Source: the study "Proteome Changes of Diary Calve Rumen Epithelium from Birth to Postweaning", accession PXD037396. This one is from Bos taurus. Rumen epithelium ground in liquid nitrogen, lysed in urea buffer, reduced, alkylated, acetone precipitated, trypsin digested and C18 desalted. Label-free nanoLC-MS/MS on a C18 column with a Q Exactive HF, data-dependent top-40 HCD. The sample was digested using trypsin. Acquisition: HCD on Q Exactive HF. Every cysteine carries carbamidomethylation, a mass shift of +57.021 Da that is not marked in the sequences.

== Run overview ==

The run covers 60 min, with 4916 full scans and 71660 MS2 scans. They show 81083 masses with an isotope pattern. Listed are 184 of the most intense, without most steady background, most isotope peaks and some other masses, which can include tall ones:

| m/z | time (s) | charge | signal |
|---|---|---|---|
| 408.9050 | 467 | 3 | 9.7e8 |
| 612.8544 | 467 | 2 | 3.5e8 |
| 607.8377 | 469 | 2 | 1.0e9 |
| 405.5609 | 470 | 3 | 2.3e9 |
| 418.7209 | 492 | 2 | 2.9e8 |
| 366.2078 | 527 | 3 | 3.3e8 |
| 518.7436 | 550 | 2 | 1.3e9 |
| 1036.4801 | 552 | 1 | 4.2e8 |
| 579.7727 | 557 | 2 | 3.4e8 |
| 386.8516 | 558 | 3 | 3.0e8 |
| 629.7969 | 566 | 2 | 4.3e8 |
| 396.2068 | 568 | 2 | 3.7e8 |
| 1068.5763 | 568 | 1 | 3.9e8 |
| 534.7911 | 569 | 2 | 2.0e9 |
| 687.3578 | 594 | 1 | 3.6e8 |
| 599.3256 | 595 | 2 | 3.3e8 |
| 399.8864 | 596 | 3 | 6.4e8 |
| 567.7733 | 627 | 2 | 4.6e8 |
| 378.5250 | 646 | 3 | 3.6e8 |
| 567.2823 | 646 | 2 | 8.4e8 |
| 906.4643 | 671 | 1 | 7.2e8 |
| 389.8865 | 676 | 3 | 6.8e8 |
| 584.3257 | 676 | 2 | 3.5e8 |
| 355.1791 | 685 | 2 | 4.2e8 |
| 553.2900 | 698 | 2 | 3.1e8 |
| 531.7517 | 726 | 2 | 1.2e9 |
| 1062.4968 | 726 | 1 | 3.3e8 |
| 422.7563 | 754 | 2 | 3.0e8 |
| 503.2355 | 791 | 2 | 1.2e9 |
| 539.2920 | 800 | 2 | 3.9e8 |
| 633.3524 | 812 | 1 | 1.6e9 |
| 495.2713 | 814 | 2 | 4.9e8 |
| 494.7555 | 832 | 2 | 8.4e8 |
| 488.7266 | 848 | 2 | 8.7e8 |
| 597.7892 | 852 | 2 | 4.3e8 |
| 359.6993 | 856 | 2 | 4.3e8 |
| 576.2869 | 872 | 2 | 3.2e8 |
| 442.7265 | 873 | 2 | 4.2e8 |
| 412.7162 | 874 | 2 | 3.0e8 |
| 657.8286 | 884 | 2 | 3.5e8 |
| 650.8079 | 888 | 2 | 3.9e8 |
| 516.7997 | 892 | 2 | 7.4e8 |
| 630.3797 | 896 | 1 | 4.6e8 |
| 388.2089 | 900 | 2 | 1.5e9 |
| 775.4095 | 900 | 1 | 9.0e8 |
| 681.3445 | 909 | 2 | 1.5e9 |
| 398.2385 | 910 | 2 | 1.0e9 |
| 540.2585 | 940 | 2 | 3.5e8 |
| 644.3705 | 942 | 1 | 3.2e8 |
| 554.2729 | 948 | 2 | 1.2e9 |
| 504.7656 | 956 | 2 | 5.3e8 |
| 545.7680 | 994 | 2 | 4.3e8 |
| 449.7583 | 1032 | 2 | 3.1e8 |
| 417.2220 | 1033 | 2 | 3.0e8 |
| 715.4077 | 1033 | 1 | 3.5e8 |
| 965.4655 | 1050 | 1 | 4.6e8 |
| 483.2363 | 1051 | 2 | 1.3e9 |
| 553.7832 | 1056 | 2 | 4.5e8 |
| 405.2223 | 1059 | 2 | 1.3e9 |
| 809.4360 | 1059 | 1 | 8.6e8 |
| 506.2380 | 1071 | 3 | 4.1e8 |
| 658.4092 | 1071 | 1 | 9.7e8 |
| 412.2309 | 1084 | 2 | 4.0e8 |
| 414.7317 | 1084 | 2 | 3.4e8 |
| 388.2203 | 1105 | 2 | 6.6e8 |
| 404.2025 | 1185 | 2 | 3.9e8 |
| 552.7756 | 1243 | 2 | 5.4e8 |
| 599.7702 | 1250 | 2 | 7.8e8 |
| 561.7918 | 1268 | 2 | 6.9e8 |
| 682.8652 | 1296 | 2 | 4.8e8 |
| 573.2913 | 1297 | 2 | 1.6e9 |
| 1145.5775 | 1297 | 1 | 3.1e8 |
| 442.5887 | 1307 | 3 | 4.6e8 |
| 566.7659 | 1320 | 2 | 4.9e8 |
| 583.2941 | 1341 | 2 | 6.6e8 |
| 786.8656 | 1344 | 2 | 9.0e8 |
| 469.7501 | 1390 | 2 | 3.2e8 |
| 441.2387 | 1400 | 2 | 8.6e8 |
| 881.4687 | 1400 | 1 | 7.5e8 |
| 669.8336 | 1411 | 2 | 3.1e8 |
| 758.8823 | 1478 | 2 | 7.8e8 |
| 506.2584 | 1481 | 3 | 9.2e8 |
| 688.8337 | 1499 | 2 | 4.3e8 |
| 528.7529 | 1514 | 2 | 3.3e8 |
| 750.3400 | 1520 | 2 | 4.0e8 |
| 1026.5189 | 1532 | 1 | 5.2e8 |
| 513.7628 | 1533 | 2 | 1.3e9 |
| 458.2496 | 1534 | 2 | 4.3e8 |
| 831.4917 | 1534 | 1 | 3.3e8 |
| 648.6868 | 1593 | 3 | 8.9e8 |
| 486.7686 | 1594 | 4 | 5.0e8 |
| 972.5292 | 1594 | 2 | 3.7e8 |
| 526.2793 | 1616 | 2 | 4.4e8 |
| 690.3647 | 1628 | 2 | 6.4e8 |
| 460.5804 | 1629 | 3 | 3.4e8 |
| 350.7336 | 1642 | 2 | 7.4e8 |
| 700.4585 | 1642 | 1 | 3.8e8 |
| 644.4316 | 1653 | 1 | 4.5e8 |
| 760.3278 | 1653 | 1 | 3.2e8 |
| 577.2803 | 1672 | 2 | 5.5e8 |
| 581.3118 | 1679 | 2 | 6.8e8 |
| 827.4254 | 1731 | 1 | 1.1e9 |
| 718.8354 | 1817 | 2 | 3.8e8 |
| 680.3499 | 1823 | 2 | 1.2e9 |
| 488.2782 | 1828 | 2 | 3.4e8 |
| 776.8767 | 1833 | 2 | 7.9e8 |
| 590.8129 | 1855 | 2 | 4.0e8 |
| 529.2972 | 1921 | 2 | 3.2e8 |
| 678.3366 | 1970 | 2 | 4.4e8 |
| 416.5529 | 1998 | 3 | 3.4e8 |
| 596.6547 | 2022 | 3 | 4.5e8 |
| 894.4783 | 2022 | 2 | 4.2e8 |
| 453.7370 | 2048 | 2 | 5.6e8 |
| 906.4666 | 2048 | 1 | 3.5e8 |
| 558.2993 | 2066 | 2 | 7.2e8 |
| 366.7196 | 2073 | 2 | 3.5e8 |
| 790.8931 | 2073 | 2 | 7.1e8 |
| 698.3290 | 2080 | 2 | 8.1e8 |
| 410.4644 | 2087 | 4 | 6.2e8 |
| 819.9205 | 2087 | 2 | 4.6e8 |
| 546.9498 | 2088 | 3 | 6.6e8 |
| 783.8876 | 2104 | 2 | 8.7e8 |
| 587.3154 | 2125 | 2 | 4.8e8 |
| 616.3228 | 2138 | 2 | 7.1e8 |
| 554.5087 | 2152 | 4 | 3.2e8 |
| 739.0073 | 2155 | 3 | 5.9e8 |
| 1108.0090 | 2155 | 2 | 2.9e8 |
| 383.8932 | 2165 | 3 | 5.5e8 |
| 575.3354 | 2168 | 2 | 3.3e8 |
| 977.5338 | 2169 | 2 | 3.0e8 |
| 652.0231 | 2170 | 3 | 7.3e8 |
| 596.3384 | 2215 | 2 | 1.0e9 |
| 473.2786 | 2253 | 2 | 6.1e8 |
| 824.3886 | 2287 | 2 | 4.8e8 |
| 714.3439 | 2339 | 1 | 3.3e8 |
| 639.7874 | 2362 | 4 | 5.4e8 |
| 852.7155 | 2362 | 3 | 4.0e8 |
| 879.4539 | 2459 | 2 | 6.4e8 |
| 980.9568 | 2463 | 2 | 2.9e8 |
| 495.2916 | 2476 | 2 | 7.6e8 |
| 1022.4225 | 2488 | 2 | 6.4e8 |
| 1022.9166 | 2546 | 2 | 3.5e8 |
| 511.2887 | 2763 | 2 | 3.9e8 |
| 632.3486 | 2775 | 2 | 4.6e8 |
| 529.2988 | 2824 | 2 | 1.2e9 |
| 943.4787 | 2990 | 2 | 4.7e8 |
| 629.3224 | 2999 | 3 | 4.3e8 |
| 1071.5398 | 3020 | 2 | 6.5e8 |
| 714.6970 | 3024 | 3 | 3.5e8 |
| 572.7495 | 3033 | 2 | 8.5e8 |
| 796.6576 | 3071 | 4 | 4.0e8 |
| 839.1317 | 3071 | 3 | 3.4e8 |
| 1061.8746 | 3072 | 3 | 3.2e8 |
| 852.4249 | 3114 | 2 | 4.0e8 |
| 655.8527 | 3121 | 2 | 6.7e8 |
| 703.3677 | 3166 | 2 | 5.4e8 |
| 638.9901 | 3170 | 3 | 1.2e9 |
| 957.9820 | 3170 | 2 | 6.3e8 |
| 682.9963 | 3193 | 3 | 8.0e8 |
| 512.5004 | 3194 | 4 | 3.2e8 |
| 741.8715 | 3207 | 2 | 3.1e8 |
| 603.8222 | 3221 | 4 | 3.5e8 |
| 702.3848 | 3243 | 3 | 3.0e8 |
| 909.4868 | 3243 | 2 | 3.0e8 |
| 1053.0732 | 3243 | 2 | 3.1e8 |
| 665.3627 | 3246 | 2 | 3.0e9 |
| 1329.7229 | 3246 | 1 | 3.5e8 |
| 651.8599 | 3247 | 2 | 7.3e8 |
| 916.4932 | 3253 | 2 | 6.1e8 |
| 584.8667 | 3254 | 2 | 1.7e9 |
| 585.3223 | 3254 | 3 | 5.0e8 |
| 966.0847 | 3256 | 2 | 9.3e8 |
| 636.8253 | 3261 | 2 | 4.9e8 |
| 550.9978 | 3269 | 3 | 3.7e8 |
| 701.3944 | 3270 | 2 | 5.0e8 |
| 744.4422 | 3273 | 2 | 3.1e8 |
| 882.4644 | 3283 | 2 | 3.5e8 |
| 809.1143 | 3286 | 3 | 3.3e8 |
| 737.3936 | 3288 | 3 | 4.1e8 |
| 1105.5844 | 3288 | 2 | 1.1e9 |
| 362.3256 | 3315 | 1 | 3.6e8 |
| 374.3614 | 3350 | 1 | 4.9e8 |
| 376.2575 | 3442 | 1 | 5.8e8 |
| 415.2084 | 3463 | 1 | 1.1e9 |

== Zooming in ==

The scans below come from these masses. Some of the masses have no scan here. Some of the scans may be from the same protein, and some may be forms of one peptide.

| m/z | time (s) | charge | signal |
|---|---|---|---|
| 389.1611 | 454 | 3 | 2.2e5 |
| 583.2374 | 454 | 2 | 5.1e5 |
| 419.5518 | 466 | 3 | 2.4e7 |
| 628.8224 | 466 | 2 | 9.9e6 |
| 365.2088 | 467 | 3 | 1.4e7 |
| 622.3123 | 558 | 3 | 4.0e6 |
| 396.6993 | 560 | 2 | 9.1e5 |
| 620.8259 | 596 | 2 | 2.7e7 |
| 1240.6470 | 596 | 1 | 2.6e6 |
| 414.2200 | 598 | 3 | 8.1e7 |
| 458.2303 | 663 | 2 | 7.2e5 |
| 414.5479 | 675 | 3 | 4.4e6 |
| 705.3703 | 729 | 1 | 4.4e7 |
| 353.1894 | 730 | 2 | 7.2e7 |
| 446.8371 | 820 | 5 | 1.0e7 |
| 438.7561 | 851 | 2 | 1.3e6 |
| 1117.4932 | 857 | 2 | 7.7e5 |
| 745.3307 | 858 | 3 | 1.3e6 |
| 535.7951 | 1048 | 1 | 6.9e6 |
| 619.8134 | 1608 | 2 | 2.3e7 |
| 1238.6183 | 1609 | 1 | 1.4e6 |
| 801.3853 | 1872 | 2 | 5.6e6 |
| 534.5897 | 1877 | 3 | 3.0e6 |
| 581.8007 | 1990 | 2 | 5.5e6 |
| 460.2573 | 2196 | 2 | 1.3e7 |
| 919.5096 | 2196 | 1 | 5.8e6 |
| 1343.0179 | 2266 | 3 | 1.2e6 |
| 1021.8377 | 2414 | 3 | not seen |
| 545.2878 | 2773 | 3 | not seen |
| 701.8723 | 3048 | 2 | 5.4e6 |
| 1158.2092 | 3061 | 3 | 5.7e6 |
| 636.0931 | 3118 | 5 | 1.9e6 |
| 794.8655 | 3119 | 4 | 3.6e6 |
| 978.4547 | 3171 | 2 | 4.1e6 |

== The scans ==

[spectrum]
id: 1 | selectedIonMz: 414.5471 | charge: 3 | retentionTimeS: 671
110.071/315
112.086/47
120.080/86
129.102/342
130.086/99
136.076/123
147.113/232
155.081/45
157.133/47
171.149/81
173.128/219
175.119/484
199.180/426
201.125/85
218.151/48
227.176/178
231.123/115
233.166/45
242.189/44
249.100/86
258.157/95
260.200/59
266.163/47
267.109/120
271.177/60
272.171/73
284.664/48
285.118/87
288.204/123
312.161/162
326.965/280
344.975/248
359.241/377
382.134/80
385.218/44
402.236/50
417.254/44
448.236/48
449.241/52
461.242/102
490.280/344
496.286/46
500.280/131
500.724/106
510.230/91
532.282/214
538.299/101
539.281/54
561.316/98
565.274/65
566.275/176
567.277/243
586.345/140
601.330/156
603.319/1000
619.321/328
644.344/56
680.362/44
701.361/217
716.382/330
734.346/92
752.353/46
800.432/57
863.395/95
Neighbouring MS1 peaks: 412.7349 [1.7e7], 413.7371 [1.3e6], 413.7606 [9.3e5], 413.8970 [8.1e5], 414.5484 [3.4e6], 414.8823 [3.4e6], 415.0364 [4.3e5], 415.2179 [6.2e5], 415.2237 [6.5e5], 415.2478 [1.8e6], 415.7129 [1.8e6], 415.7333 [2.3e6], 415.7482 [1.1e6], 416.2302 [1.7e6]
Interpreted peaks: y1 175.119, y2 288.204, y3 359.241, y4 490.280, y5 619.321, y6 734.346, y7 863.395, y8 2+ 500.724, b2 242.189, b5 2+ 312.161, b6 752.353, y2-NH3 271.177, int HEN(deam) 382.134, int KHEN(deam) 510.230, imm H 110.071, imm R-NH3 112.086
Peptide: LKHEN(deam)EMALR
Match confidence: confident
From: KRT15 protein (KRT15, Q17QL7)

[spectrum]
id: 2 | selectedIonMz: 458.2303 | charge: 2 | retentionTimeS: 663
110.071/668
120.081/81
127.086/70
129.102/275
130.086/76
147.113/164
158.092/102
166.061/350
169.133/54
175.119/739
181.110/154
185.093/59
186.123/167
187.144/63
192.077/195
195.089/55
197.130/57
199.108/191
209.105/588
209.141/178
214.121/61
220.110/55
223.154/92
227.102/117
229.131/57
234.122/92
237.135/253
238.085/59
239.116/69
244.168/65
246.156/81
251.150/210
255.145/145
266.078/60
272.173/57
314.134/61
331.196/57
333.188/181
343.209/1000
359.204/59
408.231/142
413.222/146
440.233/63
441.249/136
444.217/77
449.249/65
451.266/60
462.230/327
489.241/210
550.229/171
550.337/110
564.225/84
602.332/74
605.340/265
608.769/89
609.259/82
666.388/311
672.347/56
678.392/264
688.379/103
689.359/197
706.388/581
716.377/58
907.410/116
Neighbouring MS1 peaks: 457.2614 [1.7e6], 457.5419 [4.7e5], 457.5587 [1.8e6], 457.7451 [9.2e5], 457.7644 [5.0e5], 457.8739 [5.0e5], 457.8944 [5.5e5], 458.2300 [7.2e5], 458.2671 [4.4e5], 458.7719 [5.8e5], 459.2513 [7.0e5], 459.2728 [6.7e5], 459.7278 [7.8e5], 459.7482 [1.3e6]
Interpreted peaks: y1 147.113, y7 489.241, y8 602.332, y9 689.359, b2 227.102, b3 314.134, y1-H2O 129.102, y1-NH3 130.086, y2-H2O 186.123, a2 199.108
Peptide: (+26)-EASLGGGGGGK
Match confidence: possible
From: KRT15 protein (KRT15, Q17QL7), if the peptide is right

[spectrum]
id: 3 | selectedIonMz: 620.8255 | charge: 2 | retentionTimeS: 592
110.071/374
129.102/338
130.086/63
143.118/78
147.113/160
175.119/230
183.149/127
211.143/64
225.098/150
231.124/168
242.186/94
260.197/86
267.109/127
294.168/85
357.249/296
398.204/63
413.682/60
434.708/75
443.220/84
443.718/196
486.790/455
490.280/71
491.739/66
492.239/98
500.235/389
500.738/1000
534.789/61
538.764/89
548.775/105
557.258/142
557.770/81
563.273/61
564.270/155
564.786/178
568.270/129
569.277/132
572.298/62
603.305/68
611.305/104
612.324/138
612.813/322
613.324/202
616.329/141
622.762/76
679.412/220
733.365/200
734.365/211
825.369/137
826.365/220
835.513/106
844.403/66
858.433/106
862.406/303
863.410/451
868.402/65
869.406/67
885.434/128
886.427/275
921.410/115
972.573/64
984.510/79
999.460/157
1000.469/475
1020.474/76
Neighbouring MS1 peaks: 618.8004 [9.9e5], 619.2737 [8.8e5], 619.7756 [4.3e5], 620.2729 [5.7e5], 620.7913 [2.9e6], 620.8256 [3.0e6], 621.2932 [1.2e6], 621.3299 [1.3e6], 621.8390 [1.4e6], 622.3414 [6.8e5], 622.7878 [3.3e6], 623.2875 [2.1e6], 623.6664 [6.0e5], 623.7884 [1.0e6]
Relative to scan 1, this peptide measures about 0.98 Da lighter. The peaks in common include scan 1's b2, y1 and y4. Moved by the same mass, divided by the ion's charge: that scan's y6 to 733.365, y7 to 862.406, y8 2+ to 500.235.
Interpreted peaks: y1 175.119, y4 490.280, y6 733.365, y7 862.406, y8 999.460, y8 2+ 500.235, b2 242.186, y7-H2O 844.403, imm H 110.071
Peptide: LKHENEMALR
Match confidence: confident
From: KRT15 protein (KRT15, Q17QL7)

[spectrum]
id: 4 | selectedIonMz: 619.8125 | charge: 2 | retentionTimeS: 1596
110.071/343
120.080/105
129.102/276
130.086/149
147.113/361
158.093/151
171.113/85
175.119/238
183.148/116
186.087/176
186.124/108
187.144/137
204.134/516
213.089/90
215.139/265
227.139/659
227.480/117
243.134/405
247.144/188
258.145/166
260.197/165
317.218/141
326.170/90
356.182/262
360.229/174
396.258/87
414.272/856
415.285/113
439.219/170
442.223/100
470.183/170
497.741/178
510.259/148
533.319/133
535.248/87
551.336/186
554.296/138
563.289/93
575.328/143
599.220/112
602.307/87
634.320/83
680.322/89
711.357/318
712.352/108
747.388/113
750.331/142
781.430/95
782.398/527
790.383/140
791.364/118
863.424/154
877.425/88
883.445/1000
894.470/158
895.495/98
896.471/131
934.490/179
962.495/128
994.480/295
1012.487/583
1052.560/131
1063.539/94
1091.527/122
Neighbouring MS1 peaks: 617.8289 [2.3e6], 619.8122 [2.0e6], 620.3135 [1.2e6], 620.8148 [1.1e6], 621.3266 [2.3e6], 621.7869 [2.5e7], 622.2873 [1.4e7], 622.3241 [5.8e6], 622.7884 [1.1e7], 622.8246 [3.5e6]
Interpreted peaks: y1 147.113, y2 204.134, y3 317.218, y4 414.272, y5 551.336, y6 711.357, y7 782.398, y8 883.445, y8 2+ 442.223, y9 1012.487, y10 2+ 563.289, b2 227.139, b3 356.182, y1-H2O 129.102, y1-NH3 130.086, y2-H2O 186.124, y4-H2O 396.258, y9-H2O 994.480, y9-H2O 2+ 497.741, b4-H2O 439.219, b5-H2O 510.259, int LG 171.113, int LE-CO 215.139, int LE 243.134, int TACH 470.183, imm H 110.071
Peptide: (ac)-ALETACHPLGK
Match confidence: confident
From: a variant or close relative of Interleukin-1 receptor antagonist protein (IL1RN, O77482)

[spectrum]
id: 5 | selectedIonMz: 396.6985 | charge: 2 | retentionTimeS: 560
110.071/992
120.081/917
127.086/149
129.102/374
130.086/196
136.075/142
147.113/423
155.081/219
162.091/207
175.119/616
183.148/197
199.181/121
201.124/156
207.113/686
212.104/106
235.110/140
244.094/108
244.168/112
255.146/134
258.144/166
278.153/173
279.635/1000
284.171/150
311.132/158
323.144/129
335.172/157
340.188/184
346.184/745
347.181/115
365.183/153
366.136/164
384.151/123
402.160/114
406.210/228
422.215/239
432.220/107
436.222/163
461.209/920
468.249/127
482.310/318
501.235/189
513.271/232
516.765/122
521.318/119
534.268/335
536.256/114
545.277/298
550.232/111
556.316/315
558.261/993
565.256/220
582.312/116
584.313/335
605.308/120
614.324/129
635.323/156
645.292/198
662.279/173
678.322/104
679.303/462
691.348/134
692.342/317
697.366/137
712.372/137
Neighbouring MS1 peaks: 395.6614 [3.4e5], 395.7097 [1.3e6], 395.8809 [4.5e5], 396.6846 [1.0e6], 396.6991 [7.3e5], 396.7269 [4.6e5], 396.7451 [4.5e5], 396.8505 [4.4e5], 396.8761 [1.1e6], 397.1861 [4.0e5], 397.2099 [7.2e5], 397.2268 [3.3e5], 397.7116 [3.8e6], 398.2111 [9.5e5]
Interpreted peaks: y1 147.113, y2 278.153, y3 365.183, y4 436.222, y5 565.256, y6 679.303, y1-H2O 129.102, y1-NH3 130.086, y6-NH3 662.279
Peptide: INEASMK
Match confidence: probable
From: Transmembrane serine protease 11D (TMPRSS11D, F1N205)

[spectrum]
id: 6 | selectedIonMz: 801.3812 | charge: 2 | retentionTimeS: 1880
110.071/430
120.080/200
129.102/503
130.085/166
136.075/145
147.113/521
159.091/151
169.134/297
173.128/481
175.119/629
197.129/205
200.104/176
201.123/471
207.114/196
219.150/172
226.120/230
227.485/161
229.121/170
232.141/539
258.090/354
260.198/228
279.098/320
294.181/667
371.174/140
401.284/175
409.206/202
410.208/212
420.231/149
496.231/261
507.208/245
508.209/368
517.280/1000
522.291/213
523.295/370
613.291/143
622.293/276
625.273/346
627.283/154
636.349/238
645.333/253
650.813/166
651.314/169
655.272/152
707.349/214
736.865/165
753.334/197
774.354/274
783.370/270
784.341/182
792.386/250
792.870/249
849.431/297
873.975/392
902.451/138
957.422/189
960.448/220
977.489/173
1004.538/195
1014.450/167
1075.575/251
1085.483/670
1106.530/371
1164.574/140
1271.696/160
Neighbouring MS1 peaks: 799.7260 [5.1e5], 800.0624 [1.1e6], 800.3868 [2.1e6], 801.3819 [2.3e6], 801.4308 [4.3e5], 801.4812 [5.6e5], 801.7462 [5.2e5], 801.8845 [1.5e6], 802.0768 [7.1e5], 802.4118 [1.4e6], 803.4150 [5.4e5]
Interpreted peaks: y1 147.113, y2 260.198, y3 420.231, y4 517.280, y6 645.333, y8 849.431, y9 977.489, y10 1106.530, y11 2+ 622.293, y12 2+ 650.813, y13 2+ 707.349, b5 496.231, b6 625.273, b7 753.334, b9 957.422, b10 1014.450, b11 1085.483, y1-H2O 129.102, y1-NH3 130.085, y9-NH3 960.448, y11-H2O 2+ 613.291, precursor-H2O 2+ 792.386, precursor-NH3 2+ 792.870, int GAP 226.120, int PC 258.090, int PCL 371.174, imm H 110.071, imm F 120.080, y12 2+ isotope 651.314
Peptide: MGLGHEQGFGAPCLK
Match confidence: confident
From: Testin (TES, Q2YDE9)

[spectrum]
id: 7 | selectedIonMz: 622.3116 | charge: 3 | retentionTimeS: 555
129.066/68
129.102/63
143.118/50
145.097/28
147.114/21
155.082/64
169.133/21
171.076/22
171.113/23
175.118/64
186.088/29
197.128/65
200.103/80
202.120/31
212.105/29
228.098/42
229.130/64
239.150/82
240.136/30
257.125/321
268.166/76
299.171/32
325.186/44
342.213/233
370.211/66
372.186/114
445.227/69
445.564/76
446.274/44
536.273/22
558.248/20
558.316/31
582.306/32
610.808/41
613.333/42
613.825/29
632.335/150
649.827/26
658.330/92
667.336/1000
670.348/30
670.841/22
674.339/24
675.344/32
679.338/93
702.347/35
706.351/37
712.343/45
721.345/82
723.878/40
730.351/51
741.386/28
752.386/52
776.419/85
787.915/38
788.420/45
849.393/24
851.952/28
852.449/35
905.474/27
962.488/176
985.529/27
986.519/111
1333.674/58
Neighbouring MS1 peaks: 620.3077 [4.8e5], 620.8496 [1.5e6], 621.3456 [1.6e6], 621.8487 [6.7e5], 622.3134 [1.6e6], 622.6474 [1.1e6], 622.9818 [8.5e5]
Interpreted peaks: y1 147.114, y6 670.348, y11 1333.674, y11 2+ 667.336, y12 2+ 723.878, y13 2+ 787.915, y1-H2O 129.102, y11-H2O 2+ 658.330, y13 2+ isotope 788.420
Peptide: DSSQLNQHQRVHTGEK picked at isotope +1
Match confidence: unlikely

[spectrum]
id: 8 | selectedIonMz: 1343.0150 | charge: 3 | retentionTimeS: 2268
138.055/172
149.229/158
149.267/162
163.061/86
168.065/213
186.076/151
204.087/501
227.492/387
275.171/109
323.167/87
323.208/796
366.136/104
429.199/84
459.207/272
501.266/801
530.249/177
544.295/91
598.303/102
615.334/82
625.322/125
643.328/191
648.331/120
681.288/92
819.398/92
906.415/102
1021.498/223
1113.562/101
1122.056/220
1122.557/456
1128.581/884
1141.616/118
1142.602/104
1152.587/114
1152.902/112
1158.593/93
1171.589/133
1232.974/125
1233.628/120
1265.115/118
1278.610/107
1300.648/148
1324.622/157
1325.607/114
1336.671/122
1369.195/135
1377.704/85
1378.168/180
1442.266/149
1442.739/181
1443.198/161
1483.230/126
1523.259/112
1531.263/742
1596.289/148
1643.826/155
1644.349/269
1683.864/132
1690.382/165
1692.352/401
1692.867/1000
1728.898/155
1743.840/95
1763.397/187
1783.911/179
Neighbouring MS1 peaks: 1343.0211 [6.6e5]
Interpreted peaks: y2 275.171, y4 501.266, y5 648.331, y7 906.415, y19 2+ 1122.056, y20 2+ 1171.589, y27 2+ 1531.263, y29 2+ 1643.826, y30 2+ 1692.352, b4 459.207, b6 643.328, b32 2+ 1763.397, y30-NH3 2+ 1683.864, b6-H2O 625.322, b11-H2O 1141.616, b11-NH3 1142.602, a6 615.334, precursor-H2O 3+ 1336.671, int PPK 323.208, int DELA 429.199, y19 2+ isotope 1122.557, y30 2+ isotope 1692.867
Peptide: LTDELAPPKPPLPEGEVPPPRPPPPEEKDEEFPEQK picked at isotope +1
Match confidence: unlikely
From: Vinculin (VCL, A0ABI0NNT6), if the peptide is right

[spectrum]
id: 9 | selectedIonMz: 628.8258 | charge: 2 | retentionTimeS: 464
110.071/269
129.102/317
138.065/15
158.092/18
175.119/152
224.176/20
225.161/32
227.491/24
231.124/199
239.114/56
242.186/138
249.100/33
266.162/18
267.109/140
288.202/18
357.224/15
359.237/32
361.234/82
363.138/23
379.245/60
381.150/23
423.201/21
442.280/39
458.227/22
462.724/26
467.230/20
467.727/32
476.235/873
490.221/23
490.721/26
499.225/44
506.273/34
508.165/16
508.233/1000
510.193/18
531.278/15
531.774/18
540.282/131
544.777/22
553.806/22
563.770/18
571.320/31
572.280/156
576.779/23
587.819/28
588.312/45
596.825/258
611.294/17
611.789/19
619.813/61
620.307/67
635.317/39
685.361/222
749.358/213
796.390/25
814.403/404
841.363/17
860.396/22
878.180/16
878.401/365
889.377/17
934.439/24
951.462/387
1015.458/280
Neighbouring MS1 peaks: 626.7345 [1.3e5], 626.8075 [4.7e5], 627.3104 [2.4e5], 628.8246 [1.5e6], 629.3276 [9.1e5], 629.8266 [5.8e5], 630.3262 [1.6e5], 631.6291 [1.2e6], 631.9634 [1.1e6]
Against scan 3, the neutral mass is about 16.00 Da heavier. Shared peaks include that scan's b2 and y1. Shifted by that mass, divided by the ion's charge: scan 3's y4 to 506.273, y6 to 749.358, y7 to 878.401, y8 to 1015.458, y8 2+ to 508.233.
Interpreted peaks: y1 175.119, y2 288.202, y3 359.237, y4 506.273, y5 635.317, y6 749.358, y7 878.401, y8 1015.458, y8 2+ 508.233, y9 2+ 572.280, b2 242.186, b3 379.245, y1-NH3 158.092, y5-CH4SO 571.320, y6-CH4SO 685.361, y7-CH4SO 814.403, y7-H2O 860.396, y8-CH4SO 951.462, y8-CH4SO 2+ 476.235, y8-H2O 2+ 499.225, y9-CH4SO 2+ 540.282, y9-NH3 2+ 563.770, b2-H2O 224.176, b2-NH3 225.161, b3-H2O 361.234, precursor-CH4SO 2+ 596.825, precursor-H2O 2+ 619.813, precursor-NH3 2+ 620.307, int HE-CO 239.114, int KH 266.162, int HE 267.109, int HEN-H2O 363.138, int HEN 381.150, int HENE 510.193, imm H 110.071
Peptide: LKHENEM(ox)ALR
Match confidence: confident
From: KRT15 protein (KRT15, Q17QL7)

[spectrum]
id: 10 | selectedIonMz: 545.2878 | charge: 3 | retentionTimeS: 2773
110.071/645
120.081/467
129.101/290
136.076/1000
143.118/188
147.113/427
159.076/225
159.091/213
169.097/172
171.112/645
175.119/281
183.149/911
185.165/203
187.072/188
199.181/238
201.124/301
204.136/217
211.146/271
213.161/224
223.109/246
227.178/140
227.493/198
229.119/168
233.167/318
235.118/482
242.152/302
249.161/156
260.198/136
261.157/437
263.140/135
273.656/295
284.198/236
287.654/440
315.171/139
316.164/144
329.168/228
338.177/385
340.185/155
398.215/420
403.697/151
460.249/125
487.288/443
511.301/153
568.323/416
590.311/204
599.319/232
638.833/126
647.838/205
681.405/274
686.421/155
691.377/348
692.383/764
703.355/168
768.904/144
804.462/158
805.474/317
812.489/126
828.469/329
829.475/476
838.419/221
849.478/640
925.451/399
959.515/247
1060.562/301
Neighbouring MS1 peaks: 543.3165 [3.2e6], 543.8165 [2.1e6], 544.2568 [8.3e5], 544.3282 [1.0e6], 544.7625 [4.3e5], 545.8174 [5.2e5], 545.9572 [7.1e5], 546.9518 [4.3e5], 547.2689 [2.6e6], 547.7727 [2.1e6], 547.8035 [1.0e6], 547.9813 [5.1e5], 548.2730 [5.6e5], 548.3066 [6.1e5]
Interpreted peaks: y1 147.113, y2 204.136, y3 261.157, y4 398.215, y5 511.301, y6 568.323, y7 681.405, y8 828.469, y9 959.515, y10 1060.562, y11 2+ 599.319, y12 2+ 647.838, y14 2+ 768.904, b2 211.146, b3 340.185, b5 2+ 287.654, b6 2+ 338.177, b7 2+ 403.697, y1-H2O 129.101, y11-H2O 2+ 590.311, y12-H2O 2+ 638.833, y13-H2O 2+ 703.355, b6-H2O 2+ 329.168, a2 183.149, int LG-CO 143.118, int LG 171.112, int PH 235.118, int LGI 284.198, imm H 110.071, imm F 120.081
Peptide: PIEPHTMFLGIHGGK
Match confidence: confident
From: Interleukin-1 receptor antagonist protein (IL1RN, O77482)

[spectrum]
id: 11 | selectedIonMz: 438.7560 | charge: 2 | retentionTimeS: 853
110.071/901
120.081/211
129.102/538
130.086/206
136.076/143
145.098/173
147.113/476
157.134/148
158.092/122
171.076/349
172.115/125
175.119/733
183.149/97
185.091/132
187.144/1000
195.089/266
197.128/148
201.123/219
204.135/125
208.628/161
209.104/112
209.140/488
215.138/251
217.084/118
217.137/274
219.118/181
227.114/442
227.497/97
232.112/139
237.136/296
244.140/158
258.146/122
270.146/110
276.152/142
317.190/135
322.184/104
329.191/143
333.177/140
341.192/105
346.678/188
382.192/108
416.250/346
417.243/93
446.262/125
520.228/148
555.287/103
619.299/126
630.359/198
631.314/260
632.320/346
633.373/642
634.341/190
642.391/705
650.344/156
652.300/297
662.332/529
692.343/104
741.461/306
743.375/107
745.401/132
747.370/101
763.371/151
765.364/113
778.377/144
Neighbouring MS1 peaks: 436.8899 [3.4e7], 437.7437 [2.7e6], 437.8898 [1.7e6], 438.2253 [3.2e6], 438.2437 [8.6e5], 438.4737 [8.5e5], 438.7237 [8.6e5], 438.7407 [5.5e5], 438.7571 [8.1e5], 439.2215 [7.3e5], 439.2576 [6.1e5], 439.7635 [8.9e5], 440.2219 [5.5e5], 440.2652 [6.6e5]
Interpreted peaks: y1 175.119, y2 322.184, y5 633.373, y5 2+ 317.190, b2 244.140, b3 341.192, y1-NH3 158.092, b2-NH3 227.114, imm F 120.081
Peptide: SRPLTFR
Match confidence: probable
From: Aldehyde dehydrogenase (ALDH3A2, A0A3Q1LV44)

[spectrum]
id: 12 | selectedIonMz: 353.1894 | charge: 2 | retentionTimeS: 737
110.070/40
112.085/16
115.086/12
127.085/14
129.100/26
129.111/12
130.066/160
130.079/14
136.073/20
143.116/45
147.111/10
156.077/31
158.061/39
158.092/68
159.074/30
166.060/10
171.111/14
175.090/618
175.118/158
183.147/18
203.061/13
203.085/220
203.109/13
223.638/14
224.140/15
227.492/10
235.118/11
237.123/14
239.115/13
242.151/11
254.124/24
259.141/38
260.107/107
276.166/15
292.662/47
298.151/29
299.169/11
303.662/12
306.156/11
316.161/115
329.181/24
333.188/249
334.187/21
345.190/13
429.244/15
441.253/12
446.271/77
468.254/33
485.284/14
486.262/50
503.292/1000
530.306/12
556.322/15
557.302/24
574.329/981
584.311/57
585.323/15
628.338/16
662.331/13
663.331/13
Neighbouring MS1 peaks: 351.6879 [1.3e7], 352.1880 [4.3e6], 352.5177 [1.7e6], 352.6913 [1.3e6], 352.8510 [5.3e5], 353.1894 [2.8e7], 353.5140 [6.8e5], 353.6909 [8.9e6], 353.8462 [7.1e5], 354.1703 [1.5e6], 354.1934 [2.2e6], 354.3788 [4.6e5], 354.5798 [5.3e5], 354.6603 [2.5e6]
Interpreted peaks: y1 175.118, y2 276.166, y3 333.188, y4 446.271, y4 2+ 223.638, y5 503.292, y6 574.329, b2 203.085, b3 260.107, y1-NH3 158.092, y2-NH3 259.141, y3-NH3 316.161, y4-NH3 429.244, y5-H2O 485.284, y5-NH3 486.262, y6-H2O 556.322, y6-NH3 557.302, a2 175.090, int GI-CO 143.116, int GT 159.074, int GI 171.111, int AGI 242.151, int AGIG 299.169, int GIGT 329.181, imm R-NH3 112.085, imm R 129.111
Peptide: MAGIGTR
Match confidence: confident
From: KRT15 protein (KRT15, Q17QL7)

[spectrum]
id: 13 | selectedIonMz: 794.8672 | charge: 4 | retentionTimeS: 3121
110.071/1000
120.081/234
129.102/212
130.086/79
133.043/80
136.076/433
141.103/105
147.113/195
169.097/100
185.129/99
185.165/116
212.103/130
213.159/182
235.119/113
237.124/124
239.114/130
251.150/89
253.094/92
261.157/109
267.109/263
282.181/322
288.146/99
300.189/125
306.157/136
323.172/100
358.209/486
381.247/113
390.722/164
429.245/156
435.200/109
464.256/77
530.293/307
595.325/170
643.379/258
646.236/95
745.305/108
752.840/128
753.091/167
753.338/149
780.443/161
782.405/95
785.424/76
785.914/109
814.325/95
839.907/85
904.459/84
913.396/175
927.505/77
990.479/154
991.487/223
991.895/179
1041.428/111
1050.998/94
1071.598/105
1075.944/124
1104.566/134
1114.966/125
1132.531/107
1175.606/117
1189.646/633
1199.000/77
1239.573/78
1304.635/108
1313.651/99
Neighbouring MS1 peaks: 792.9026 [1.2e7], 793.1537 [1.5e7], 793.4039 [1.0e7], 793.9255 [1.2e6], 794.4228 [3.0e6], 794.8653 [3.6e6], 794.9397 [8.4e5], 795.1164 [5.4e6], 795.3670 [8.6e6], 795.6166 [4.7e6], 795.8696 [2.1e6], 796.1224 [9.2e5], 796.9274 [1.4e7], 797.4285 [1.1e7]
Interpreted peaks: y1 147.113, y2 261.157, y3 358.209, y4 429.245, y5 530.293, y6 643.379, y7 780.443, y7 2+ 390.722, y8 927.505, y8 2+ 464.256, y12 1313.651, y14 2+ 782.405, y15 2+ 839.907, y18 2+ 1050.998, y19 2+ 1132.531, y21 2+ 1239.573, y25 4+ 752.840, b2 169.097, b3 306.157, b4 435.200, b8 913.396, b18 2+ 1075.944, b20 2+ 1199.000, y1-H2O 129.102, y1-NH3 130.086, b3-H2O 288.146, a2 141.103, int PN 212.103, int PH 235.119, int HE-CO 239.114, int HL 251.150, int DH 253.094, int HE 267.109, imm H 110.071, imm F 120.081, imm C(cam) 133.043, imm Y 136.076, y25 4+ isotope 753.091, y25 4+ 2nd isotope 753.338
Peptide: APHETYDVYCYVDHLDGDVFHITAPNK
Match confidence: confident
From: Versican core protein (VCAN, P81282)

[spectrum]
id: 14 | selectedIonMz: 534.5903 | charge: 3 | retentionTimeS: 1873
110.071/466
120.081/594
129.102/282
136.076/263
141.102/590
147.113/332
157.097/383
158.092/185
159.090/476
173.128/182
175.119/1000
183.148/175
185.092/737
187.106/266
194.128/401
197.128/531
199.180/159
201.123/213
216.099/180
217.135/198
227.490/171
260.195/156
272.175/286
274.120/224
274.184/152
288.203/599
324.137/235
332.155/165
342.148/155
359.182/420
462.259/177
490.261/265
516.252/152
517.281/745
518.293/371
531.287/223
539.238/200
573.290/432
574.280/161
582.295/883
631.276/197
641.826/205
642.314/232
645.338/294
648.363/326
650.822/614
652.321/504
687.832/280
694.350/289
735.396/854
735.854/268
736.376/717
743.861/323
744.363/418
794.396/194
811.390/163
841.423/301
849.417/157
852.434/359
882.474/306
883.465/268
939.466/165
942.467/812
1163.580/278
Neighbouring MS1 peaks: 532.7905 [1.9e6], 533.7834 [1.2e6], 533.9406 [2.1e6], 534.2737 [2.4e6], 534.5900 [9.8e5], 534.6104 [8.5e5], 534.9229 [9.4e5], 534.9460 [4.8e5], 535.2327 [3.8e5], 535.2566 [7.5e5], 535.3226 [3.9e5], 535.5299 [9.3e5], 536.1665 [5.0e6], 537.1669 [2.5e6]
The same neutral mass as scan 6, at another charge and at about the same time. Recurring here: scan 6's y1, y2, y4, y6, y8 and y12 2+.
Interpreted peaks: y1 147.113, y2 260.195, y4 517.281, y6 645.338, y8 849.417, y12 2+ 650.822, y14 2+ 735.854, y1-H2O 129.102, imm H 110.071, imm F 120.081
Peptide: MGLGHEQGFGAPCLK
Match confidence: confident
From: Testin (TES, Q2YDE9)

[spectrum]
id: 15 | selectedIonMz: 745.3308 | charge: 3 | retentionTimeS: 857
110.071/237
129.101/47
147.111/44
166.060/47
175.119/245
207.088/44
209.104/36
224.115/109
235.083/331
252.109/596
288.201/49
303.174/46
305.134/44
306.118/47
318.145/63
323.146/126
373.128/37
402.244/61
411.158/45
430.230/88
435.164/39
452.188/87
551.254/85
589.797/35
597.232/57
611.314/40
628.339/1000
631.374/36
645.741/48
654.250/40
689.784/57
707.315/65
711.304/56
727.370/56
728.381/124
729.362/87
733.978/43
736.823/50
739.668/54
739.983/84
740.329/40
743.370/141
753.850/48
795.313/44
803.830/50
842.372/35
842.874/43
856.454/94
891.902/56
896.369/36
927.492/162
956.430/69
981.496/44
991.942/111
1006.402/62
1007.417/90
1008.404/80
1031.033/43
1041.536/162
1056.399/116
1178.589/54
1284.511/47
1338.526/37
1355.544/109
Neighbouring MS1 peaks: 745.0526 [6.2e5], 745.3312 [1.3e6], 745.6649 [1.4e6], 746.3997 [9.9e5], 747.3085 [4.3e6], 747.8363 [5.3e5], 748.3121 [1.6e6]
Interpreted peaks: y1 175.119, y2 303.174, y3 402.244, y5 628.339, y6 743.370, y7 856.454, y8 927.492, y9 1041.536, y10 1178.589, y10 2+ 589.797, y14 2+ 842.372, y15 2+ 891.902, y16 2+ 956.430, y17 2+ 991.942, y18 3+ 707.315, b2 252.109, b3 323.146, b4 452.188, b5 551.254, b8 896.369, b9 1056.399, b10 2+ 597.232, b11 2+ 654.250, b14 2+ 803.830, y5-NH3 611.314, y13-NH3 2+ 753.850, b2-NH3 235.083, b3-H2O 305.134, b3-NH3 306.118, b4-NH3 435.164, b11-NH3 2+ 645.741, b14-NH3 2+ 795.313, a2 224.115, precursor-NH3 3+ 739.668, int HA 209.104, imm H 110.071, y14 2+ isotope 842.874
Peptide: NHAEVCQGCHNAIDPEVQR
Match confidence: confident
From: Testin (TES, Q2YDE9)

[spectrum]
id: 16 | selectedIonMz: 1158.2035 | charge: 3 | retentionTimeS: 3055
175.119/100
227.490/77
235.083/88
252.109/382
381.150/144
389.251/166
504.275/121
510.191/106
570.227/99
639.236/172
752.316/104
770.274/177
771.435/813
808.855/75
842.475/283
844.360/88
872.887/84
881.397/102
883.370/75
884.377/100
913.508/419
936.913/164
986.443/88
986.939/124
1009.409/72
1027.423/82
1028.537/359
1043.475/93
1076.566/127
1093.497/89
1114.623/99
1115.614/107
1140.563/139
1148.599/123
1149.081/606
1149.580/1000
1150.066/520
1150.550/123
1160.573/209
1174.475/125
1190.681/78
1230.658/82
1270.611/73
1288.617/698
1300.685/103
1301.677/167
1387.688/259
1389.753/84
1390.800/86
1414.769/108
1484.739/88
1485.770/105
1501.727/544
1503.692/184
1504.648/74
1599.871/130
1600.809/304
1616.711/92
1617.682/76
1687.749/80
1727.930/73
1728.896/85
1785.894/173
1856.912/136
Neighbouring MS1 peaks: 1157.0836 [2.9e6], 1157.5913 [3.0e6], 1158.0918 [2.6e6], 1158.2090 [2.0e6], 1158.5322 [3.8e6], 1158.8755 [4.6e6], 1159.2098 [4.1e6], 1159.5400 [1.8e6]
Interpreted peaks: y1 175.119, y3 389.251, y4 504.275, y7 771.435, y8 842.475, y9 913.508, y10 1028.537, y12 1288.617, y13 1387.688, y14 1501.727, y15 1600.809, y17 1785.894, y18 1856.912, y22 2+ 1150.066, b2 252.109, b3 381.150, b4 510.191, b5 639.236, b6 770.274, b8 1027.423, b9 1174.475, b12 2+ 752.316, b13 1616.711, b13 2+ 808.855, b14 1687.749, b14 2+ 844.360, b15 2+ 872.887, b16 2+ 936.913, b17 2+ 986.443, b18 2+ 1043.475, y12-H2O 1270.611, b2-NH3 235.083, b8-H2O 1009.409, b17 2+ isotope 986.939
Peptide: NHEEEMKEFSNQLAGQVNVEMDAAPAVDLTR
Match confidence: confident
From: KRT15 protein (KRT15, Q17QL7)

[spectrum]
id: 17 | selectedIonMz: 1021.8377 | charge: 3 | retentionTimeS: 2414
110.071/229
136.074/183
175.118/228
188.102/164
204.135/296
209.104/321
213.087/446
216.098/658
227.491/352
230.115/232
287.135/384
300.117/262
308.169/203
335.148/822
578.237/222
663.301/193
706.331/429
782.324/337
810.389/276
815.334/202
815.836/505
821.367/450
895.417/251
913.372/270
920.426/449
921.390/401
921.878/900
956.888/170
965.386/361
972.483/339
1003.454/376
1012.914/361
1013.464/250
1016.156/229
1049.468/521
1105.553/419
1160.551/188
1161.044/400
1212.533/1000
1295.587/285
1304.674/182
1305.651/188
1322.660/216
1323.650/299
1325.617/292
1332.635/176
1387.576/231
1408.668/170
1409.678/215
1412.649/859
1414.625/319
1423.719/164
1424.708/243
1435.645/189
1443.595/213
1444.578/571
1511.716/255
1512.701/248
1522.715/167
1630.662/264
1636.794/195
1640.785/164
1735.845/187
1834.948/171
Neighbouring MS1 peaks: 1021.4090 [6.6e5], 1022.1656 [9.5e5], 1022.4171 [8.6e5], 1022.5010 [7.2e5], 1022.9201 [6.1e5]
Interpreted peaks: y1 175.118, y2 335.148, y4 578.237, y5 706.331, y7 920.426, y8 1049.468, y9 1212.533, y10 1325.617, y11 1412.649, y12 1511.716, y19 2+ 1161.044, y22 2+ 1332.635, b2 216.098, b3 287.135, b12 1323.650, b13 1424.708, b12-H2O 1305.651, a2 188.102, precursor-NH3 3+ 1016.156, int TQ 230.115, imm H 110.071, imm Y 136.074
Peptide: NTALETLHQN(deam)SITQVSIYEVDKQDCR
Match confidence: unlikely
Also possible: NTALETLHQNSITQVSIYEVDKQDCR picked at isotope +1 (unlikely); NTALETLHQNSITQ(deam)VSIYEVDKQDCR (unlikely); NTALETLHQ(deam)NSITQVSIYEVDKQDCR (unlikely)
From: Actin-related protein 2/3 complex subunit 1A (ARPC1A, Q1JP79)

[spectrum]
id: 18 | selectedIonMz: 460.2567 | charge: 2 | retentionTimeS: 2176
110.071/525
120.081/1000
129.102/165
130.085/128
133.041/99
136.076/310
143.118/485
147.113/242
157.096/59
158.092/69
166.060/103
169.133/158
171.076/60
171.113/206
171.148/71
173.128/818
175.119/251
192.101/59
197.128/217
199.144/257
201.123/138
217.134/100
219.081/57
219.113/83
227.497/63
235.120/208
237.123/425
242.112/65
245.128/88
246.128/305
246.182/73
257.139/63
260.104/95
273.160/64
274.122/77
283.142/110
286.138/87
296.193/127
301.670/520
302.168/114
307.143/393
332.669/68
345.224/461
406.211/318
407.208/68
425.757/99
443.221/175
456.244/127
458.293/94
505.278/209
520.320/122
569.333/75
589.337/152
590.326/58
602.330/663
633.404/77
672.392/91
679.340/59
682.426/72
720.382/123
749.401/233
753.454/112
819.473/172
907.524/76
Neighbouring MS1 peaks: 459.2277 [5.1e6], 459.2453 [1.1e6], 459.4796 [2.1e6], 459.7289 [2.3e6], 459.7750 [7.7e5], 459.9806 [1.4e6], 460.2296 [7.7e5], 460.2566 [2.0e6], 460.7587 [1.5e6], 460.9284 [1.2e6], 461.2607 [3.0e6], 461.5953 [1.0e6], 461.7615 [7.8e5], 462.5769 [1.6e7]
Interpreted peaks: y1 147.113, y2 307.143, y3 406.211, y4 505.278, y5 602.330, y5 2+ 301.670, y6 749.401, b2 171.113, y1-H2O 129.102, y1-NH3 130.085, a2 143.118, imm F 120.081, imm C(cam) 133.041
Peptide: GIFPVVCK
Match confidence: confident
From: Pyruvate kinase (PKM2, Q3ZC87)

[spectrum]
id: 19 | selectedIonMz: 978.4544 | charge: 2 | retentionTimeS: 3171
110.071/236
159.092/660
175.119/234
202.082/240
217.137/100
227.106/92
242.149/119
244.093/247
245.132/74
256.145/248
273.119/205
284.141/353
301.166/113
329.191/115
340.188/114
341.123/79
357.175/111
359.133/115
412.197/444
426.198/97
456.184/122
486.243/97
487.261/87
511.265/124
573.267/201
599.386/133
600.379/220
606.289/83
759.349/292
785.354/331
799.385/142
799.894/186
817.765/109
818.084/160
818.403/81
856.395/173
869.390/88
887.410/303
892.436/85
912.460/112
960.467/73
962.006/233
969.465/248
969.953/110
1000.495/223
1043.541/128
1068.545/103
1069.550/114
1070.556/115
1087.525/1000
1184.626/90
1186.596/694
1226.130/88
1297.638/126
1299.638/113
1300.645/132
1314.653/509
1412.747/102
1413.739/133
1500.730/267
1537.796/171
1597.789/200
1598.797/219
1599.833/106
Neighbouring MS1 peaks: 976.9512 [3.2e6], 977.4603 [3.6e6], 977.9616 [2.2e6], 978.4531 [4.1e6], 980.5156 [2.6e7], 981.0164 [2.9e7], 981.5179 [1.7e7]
Interpreted peaks: y1 175.119, y4 486.243, y5 573.267, y6 759.349, y7 887.410, y8 1000.495, y9 1087.525, y10 1186.596, y11 1314.653, y12 1500.730, y13 1597.789, y13 2+ 799.385, y14 2+ 892.436, b3 359.133, b4 456.184, b7 869.390, y11-NH3 1297.638, b3-H2O 341.123, precursor-H2O 2+ 969.465, precursor-NH3 2+ 969.953, int LQ 242.149, int WP-CO 256.145, int WP 284.141, int PWQ 412.197, int PWQV 511.265, imm H 110.071, imm W 159.092, y13 2+ isotope 799.894, y13 isotope 1598.797
Peptide: GDWPWQVSLQWSSSHR
Match confidence: confident
From: Transmembrane serine protease 11D (TMPRSS11D, F1N205)

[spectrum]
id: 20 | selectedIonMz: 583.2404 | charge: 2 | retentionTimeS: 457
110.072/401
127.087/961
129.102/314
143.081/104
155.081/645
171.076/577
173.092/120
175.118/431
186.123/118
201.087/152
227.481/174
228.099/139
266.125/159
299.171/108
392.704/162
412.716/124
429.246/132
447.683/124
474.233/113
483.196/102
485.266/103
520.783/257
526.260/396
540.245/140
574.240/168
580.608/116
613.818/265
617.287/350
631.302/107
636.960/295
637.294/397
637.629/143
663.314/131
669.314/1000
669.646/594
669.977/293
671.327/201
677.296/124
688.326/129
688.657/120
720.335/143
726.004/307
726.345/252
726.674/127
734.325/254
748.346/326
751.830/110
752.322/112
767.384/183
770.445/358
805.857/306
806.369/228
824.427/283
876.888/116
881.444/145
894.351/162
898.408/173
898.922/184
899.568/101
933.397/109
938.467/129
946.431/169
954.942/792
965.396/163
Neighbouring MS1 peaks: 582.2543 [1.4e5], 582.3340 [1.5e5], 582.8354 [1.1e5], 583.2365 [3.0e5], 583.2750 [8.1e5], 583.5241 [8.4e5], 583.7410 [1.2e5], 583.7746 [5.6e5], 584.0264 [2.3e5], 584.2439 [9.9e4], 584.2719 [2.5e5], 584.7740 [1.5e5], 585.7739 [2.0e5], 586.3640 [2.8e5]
Interpreted peaks: y1 175.118, y4 540.245, y5 677.296, y6 734.325, y7 894.351, y7 2+ 447.683, y8 965.396, y8 2+ 483.196, b2 201.087, a2 173.092, precursor-H2O 2+ 574.240, imm H 110.072
Peptide: EAACGHDSYR
Match confidence: probable
From: Adenylosuccinate lyase (ADSL, A3KN12)

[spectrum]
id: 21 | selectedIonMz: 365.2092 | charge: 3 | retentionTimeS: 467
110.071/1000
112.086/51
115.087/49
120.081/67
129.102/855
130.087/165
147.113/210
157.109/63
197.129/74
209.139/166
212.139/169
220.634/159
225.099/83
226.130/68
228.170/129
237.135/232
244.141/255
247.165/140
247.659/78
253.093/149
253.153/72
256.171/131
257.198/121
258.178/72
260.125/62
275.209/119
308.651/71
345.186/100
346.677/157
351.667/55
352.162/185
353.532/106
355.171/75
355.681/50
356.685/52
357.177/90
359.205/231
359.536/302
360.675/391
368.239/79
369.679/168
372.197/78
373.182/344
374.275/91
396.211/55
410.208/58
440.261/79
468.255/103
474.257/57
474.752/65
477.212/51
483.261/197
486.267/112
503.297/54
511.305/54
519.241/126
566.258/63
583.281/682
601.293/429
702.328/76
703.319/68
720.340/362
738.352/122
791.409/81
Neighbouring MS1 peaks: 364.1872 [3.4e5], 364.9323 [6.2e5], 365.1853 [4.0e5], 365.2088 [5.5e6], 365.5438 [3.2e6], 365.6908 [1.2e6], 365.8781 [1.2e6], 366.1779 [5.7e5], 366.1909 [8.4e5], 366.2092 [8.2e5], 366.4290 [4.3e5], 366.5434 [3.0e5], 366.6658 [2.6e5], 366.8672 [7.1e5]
Interpreted peaks: y1 147.113, y2 275.209, y3 374.275, b2 244.141, b6 720.340, b6 2+ 360.675, b7 2+ 410.208, b8 2+ 474.257, y1-H2O 129.102, y1-NH3 130.087, y2-H2O 257.198, y2-NH3 258.178, b2-H2O 226.130, b6-H2O 702.328, b6-NH3 703.319, b6-H2O 2+ 351.667, b6-NH3 2+ 352.162, precursor-H2O 3+ 359.205, precursor-NH3 3+ 359.536, imm R-NH3 112.086
Peptide: RSSEM(ox)LVKK
Match confidence: probable
From: a variant or close relative of Kinesin light chain (KLC1, A0AAA9SC40)

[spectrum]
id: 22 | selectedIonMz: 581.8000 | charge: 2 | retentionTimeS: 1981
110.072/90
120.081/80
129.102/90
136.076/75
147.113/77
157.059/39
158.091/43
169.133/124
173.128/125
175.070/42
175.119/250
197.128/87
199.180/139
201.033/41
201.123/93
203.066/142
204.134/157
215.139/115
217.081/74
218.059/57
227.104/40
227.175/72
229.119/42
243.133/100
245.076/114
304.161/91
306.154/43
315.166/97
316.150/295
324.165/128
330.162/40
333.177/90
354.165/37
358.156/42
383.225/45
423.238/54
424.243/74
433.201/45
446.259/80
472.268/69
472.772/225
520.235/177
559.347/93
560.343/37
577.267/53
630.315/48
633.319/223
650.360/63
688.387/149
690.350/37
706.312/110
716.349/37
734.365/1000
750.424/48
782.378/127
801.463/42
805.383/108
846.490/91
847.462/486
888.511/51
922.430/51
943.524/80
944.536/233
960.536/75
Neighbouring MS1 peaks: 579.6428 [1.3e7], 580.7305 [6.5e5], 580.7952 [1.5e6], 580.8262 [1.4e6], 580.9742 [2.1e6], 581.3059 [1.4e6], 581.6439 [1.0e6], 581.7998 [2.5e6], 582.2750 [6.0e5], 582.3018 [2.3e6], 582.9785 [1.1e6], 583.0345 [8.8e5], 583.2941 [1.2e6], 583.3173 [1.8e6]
Interpreted peaks: y1 175.119, y2 304.161, y3 433.201, y4 520.235, y5 633.319, y6 734.365, y8 960.536, b2 203.066, b3 316.150, y1-NH3 158.091, y6-H2O 716.349, a2 175.070, int LS-CO 173.128, int IT-H2O 197.128, int LI-CO 199.180, int LS 201.123, int IT 215.139, int SE 217.081, int LI 227.175, int DL 229.119
Peptide: SDLITLSEER
Match confidence: confident
From: Transmembrane serine protease 11D (TMPRSS11D, F1N205)

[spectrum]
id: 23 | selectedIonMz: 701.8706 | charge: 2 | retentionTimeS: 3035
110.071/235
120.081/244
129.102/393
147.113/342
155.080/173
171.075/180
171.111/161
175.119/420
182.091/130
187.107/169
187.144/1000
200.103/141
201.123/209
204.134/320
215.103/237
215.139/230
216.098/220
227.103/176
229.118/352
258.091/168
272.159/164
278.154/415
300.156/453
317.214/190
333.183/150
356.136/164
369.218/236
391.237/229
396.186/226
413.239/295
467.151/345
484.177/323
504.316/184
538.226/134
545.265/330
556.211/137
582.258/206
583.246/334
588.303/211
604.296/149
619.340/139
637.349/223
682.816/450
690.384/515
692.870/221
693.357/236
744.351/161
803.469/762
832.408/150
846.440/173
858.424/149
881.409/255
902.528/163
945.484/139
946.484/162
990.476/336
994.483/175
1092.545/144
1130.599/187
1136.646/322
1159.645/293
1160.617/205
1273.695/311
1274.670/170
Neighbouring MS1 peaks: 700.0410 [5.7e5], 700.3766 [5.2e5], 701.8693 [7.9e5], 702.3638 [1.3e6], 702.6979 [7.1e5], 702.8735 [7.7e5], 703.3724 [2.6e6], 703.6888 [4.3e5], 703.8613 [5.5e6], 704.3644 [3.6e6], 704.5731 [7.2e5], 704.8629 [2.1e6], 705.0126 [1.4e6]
Interpreted peaks: y1 147.113, y2 278.154, y3 391.237, y4 504.316, y5 619.340, y6 690.384, y7 803.469, y8 902.528, y12 1274.670, b2 216.098, y1-H2O 129.102, b5-NH3 484.177, b6-H2O 582.258, b6-NH3 583.246, b9-H2O 881.409, b10-H2O 994.483, precursor-H2O 2+ 692.870, precursor-NH3 2+ 693.357, int IAD 300.156, int IADI 413.239
Peptide: QSGNNVIADIIMK
Match confidence: confident
From: Transmembrane serine protease 11D (TMPRSS11D, F1N205)

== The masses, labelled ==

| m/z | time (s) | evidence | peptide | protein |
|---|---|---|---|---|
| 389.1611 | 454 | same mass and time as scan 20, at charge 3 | EAACGHDSYR | ADSL |
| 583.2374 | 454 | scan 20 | EAACGHDSYR | ADSL |
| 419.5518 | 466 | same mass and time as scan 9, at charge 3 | LKHENEM(ox)ALR | KRT15 |
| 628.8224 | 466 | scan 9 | LKHENEM(ox)ALR | KRT15 |
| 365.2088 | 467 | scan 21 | RSSEM(ox)LVKK | a variant or close relative of KLC1 |
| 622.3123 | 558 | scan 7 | DSSQLNQHQRVHTGEK picked at isotope +1 (only a guess) | - |
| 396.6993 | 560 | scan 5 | INEASMK | TMPRSS11D |
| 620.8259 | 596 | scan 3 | LKHENEMALR | KRT15 |
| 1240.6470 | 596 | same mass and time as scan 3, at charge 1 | LKHENEMALR | KRT15 |
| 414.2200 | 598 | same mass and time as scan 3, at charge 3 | LKHENEMALR | KRT15 |
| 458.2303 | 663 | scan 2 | (+26)-EASLGGGGGGK (only a guess) | KRT15, if the peptide is right |
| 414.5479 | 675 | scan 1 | LKHEN(deam)EMALR | KRT15 |
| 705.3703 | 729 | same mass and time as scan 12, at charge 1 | MAGIGTR | KRT15 |
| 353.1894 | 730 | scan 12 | MAGIGTR | KRT15 |
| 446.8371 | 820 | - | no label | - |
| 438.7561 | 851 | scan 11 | SRPLTFR | ALDH3A2 |
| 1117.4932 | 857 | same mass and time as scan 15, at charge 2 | NHAEVCQGCHNAIDPEVQR | TES |
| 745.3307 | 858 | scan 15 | NHAEVCQGCHNAIDPEVQR | TES |
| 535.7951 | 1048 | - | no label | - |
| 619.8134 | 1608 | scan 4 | (ac)-ALETACHPLGK | a variant or close relative of IL1RN |
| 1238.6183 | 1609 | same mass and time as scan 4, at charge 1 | (ac)-ALETACHPLGK | a variant or close relative of IL1RN |
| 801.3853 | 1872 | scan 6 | MGLGHEQGFGAPCLK | TES |
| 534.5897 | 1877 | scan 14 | MGLGHEQGFGAPCLK | TES |
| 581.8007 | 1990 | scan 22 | SDLITLSEER | TMPRSS11D |
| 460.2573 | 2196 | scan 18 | GIFPVVCK | PKM2 |
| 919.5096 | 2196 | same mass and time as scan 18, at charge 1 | GIFPVVCK | PKM2 |
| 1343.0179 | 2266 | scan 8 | LTDELAPPKPPLPEGEVPPPRPPPPEEKDEEFPEQK picked at isotope +1 (only a guess) | VCL, if the peptide is right |
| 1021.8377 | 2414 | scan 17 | NTALETLHQN(deam)SITQVSIYEVDKQDCR (modification uncertain) | ARPC1A |
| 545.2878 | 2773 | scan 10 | PIEPHTMFLGIHGGK | IL1RN |
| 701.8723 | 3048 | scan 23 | QSGNNVIADIIMK | TMPRSS11D |
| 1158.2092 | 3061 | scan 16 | NHEEEMKEFSNQLAGQVNVEMDAAPAVDLTR | KRT15 |
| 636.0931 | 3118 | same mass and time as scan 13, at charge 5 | APHETYDVYCYVDHLDGDVFHITAPNK | VCAN |
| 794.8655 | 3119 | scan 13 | APHETYDVYCYVDHLDGDVFHITAPNK | VCAN |
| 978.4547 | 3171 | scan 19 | GDWPWQVSLQWSSSHR | TMPRSS11D |

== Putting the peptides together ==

- Scans 1, 3, 9, 12 and 16: 3 peptides of KRT15 protein (KRT15, Q17QL7). These scans cover residues 191-200, 241-271 and 415-421 of its 453 residues. Scan 2 may belong here too.
- Scans 4 and 10: 2 peptides of Interleukin-1 receptor antagonist protein (IL1RN, O77482) or of its close relatives.
- Scans 5, 19, 22 and 23: 4 peptides of Transmembrane serine protease 11D (TMPRSS11D, F1N205). These scans cover residues 107-119, 126-132, 176-185 and 195-210 of its 443 residues.
- Scans 6, 14 and 15: 2 peptides of Testin (TES, Q2YDE9). These scans cover residues 10-24 and 356-374 of its 421 residues.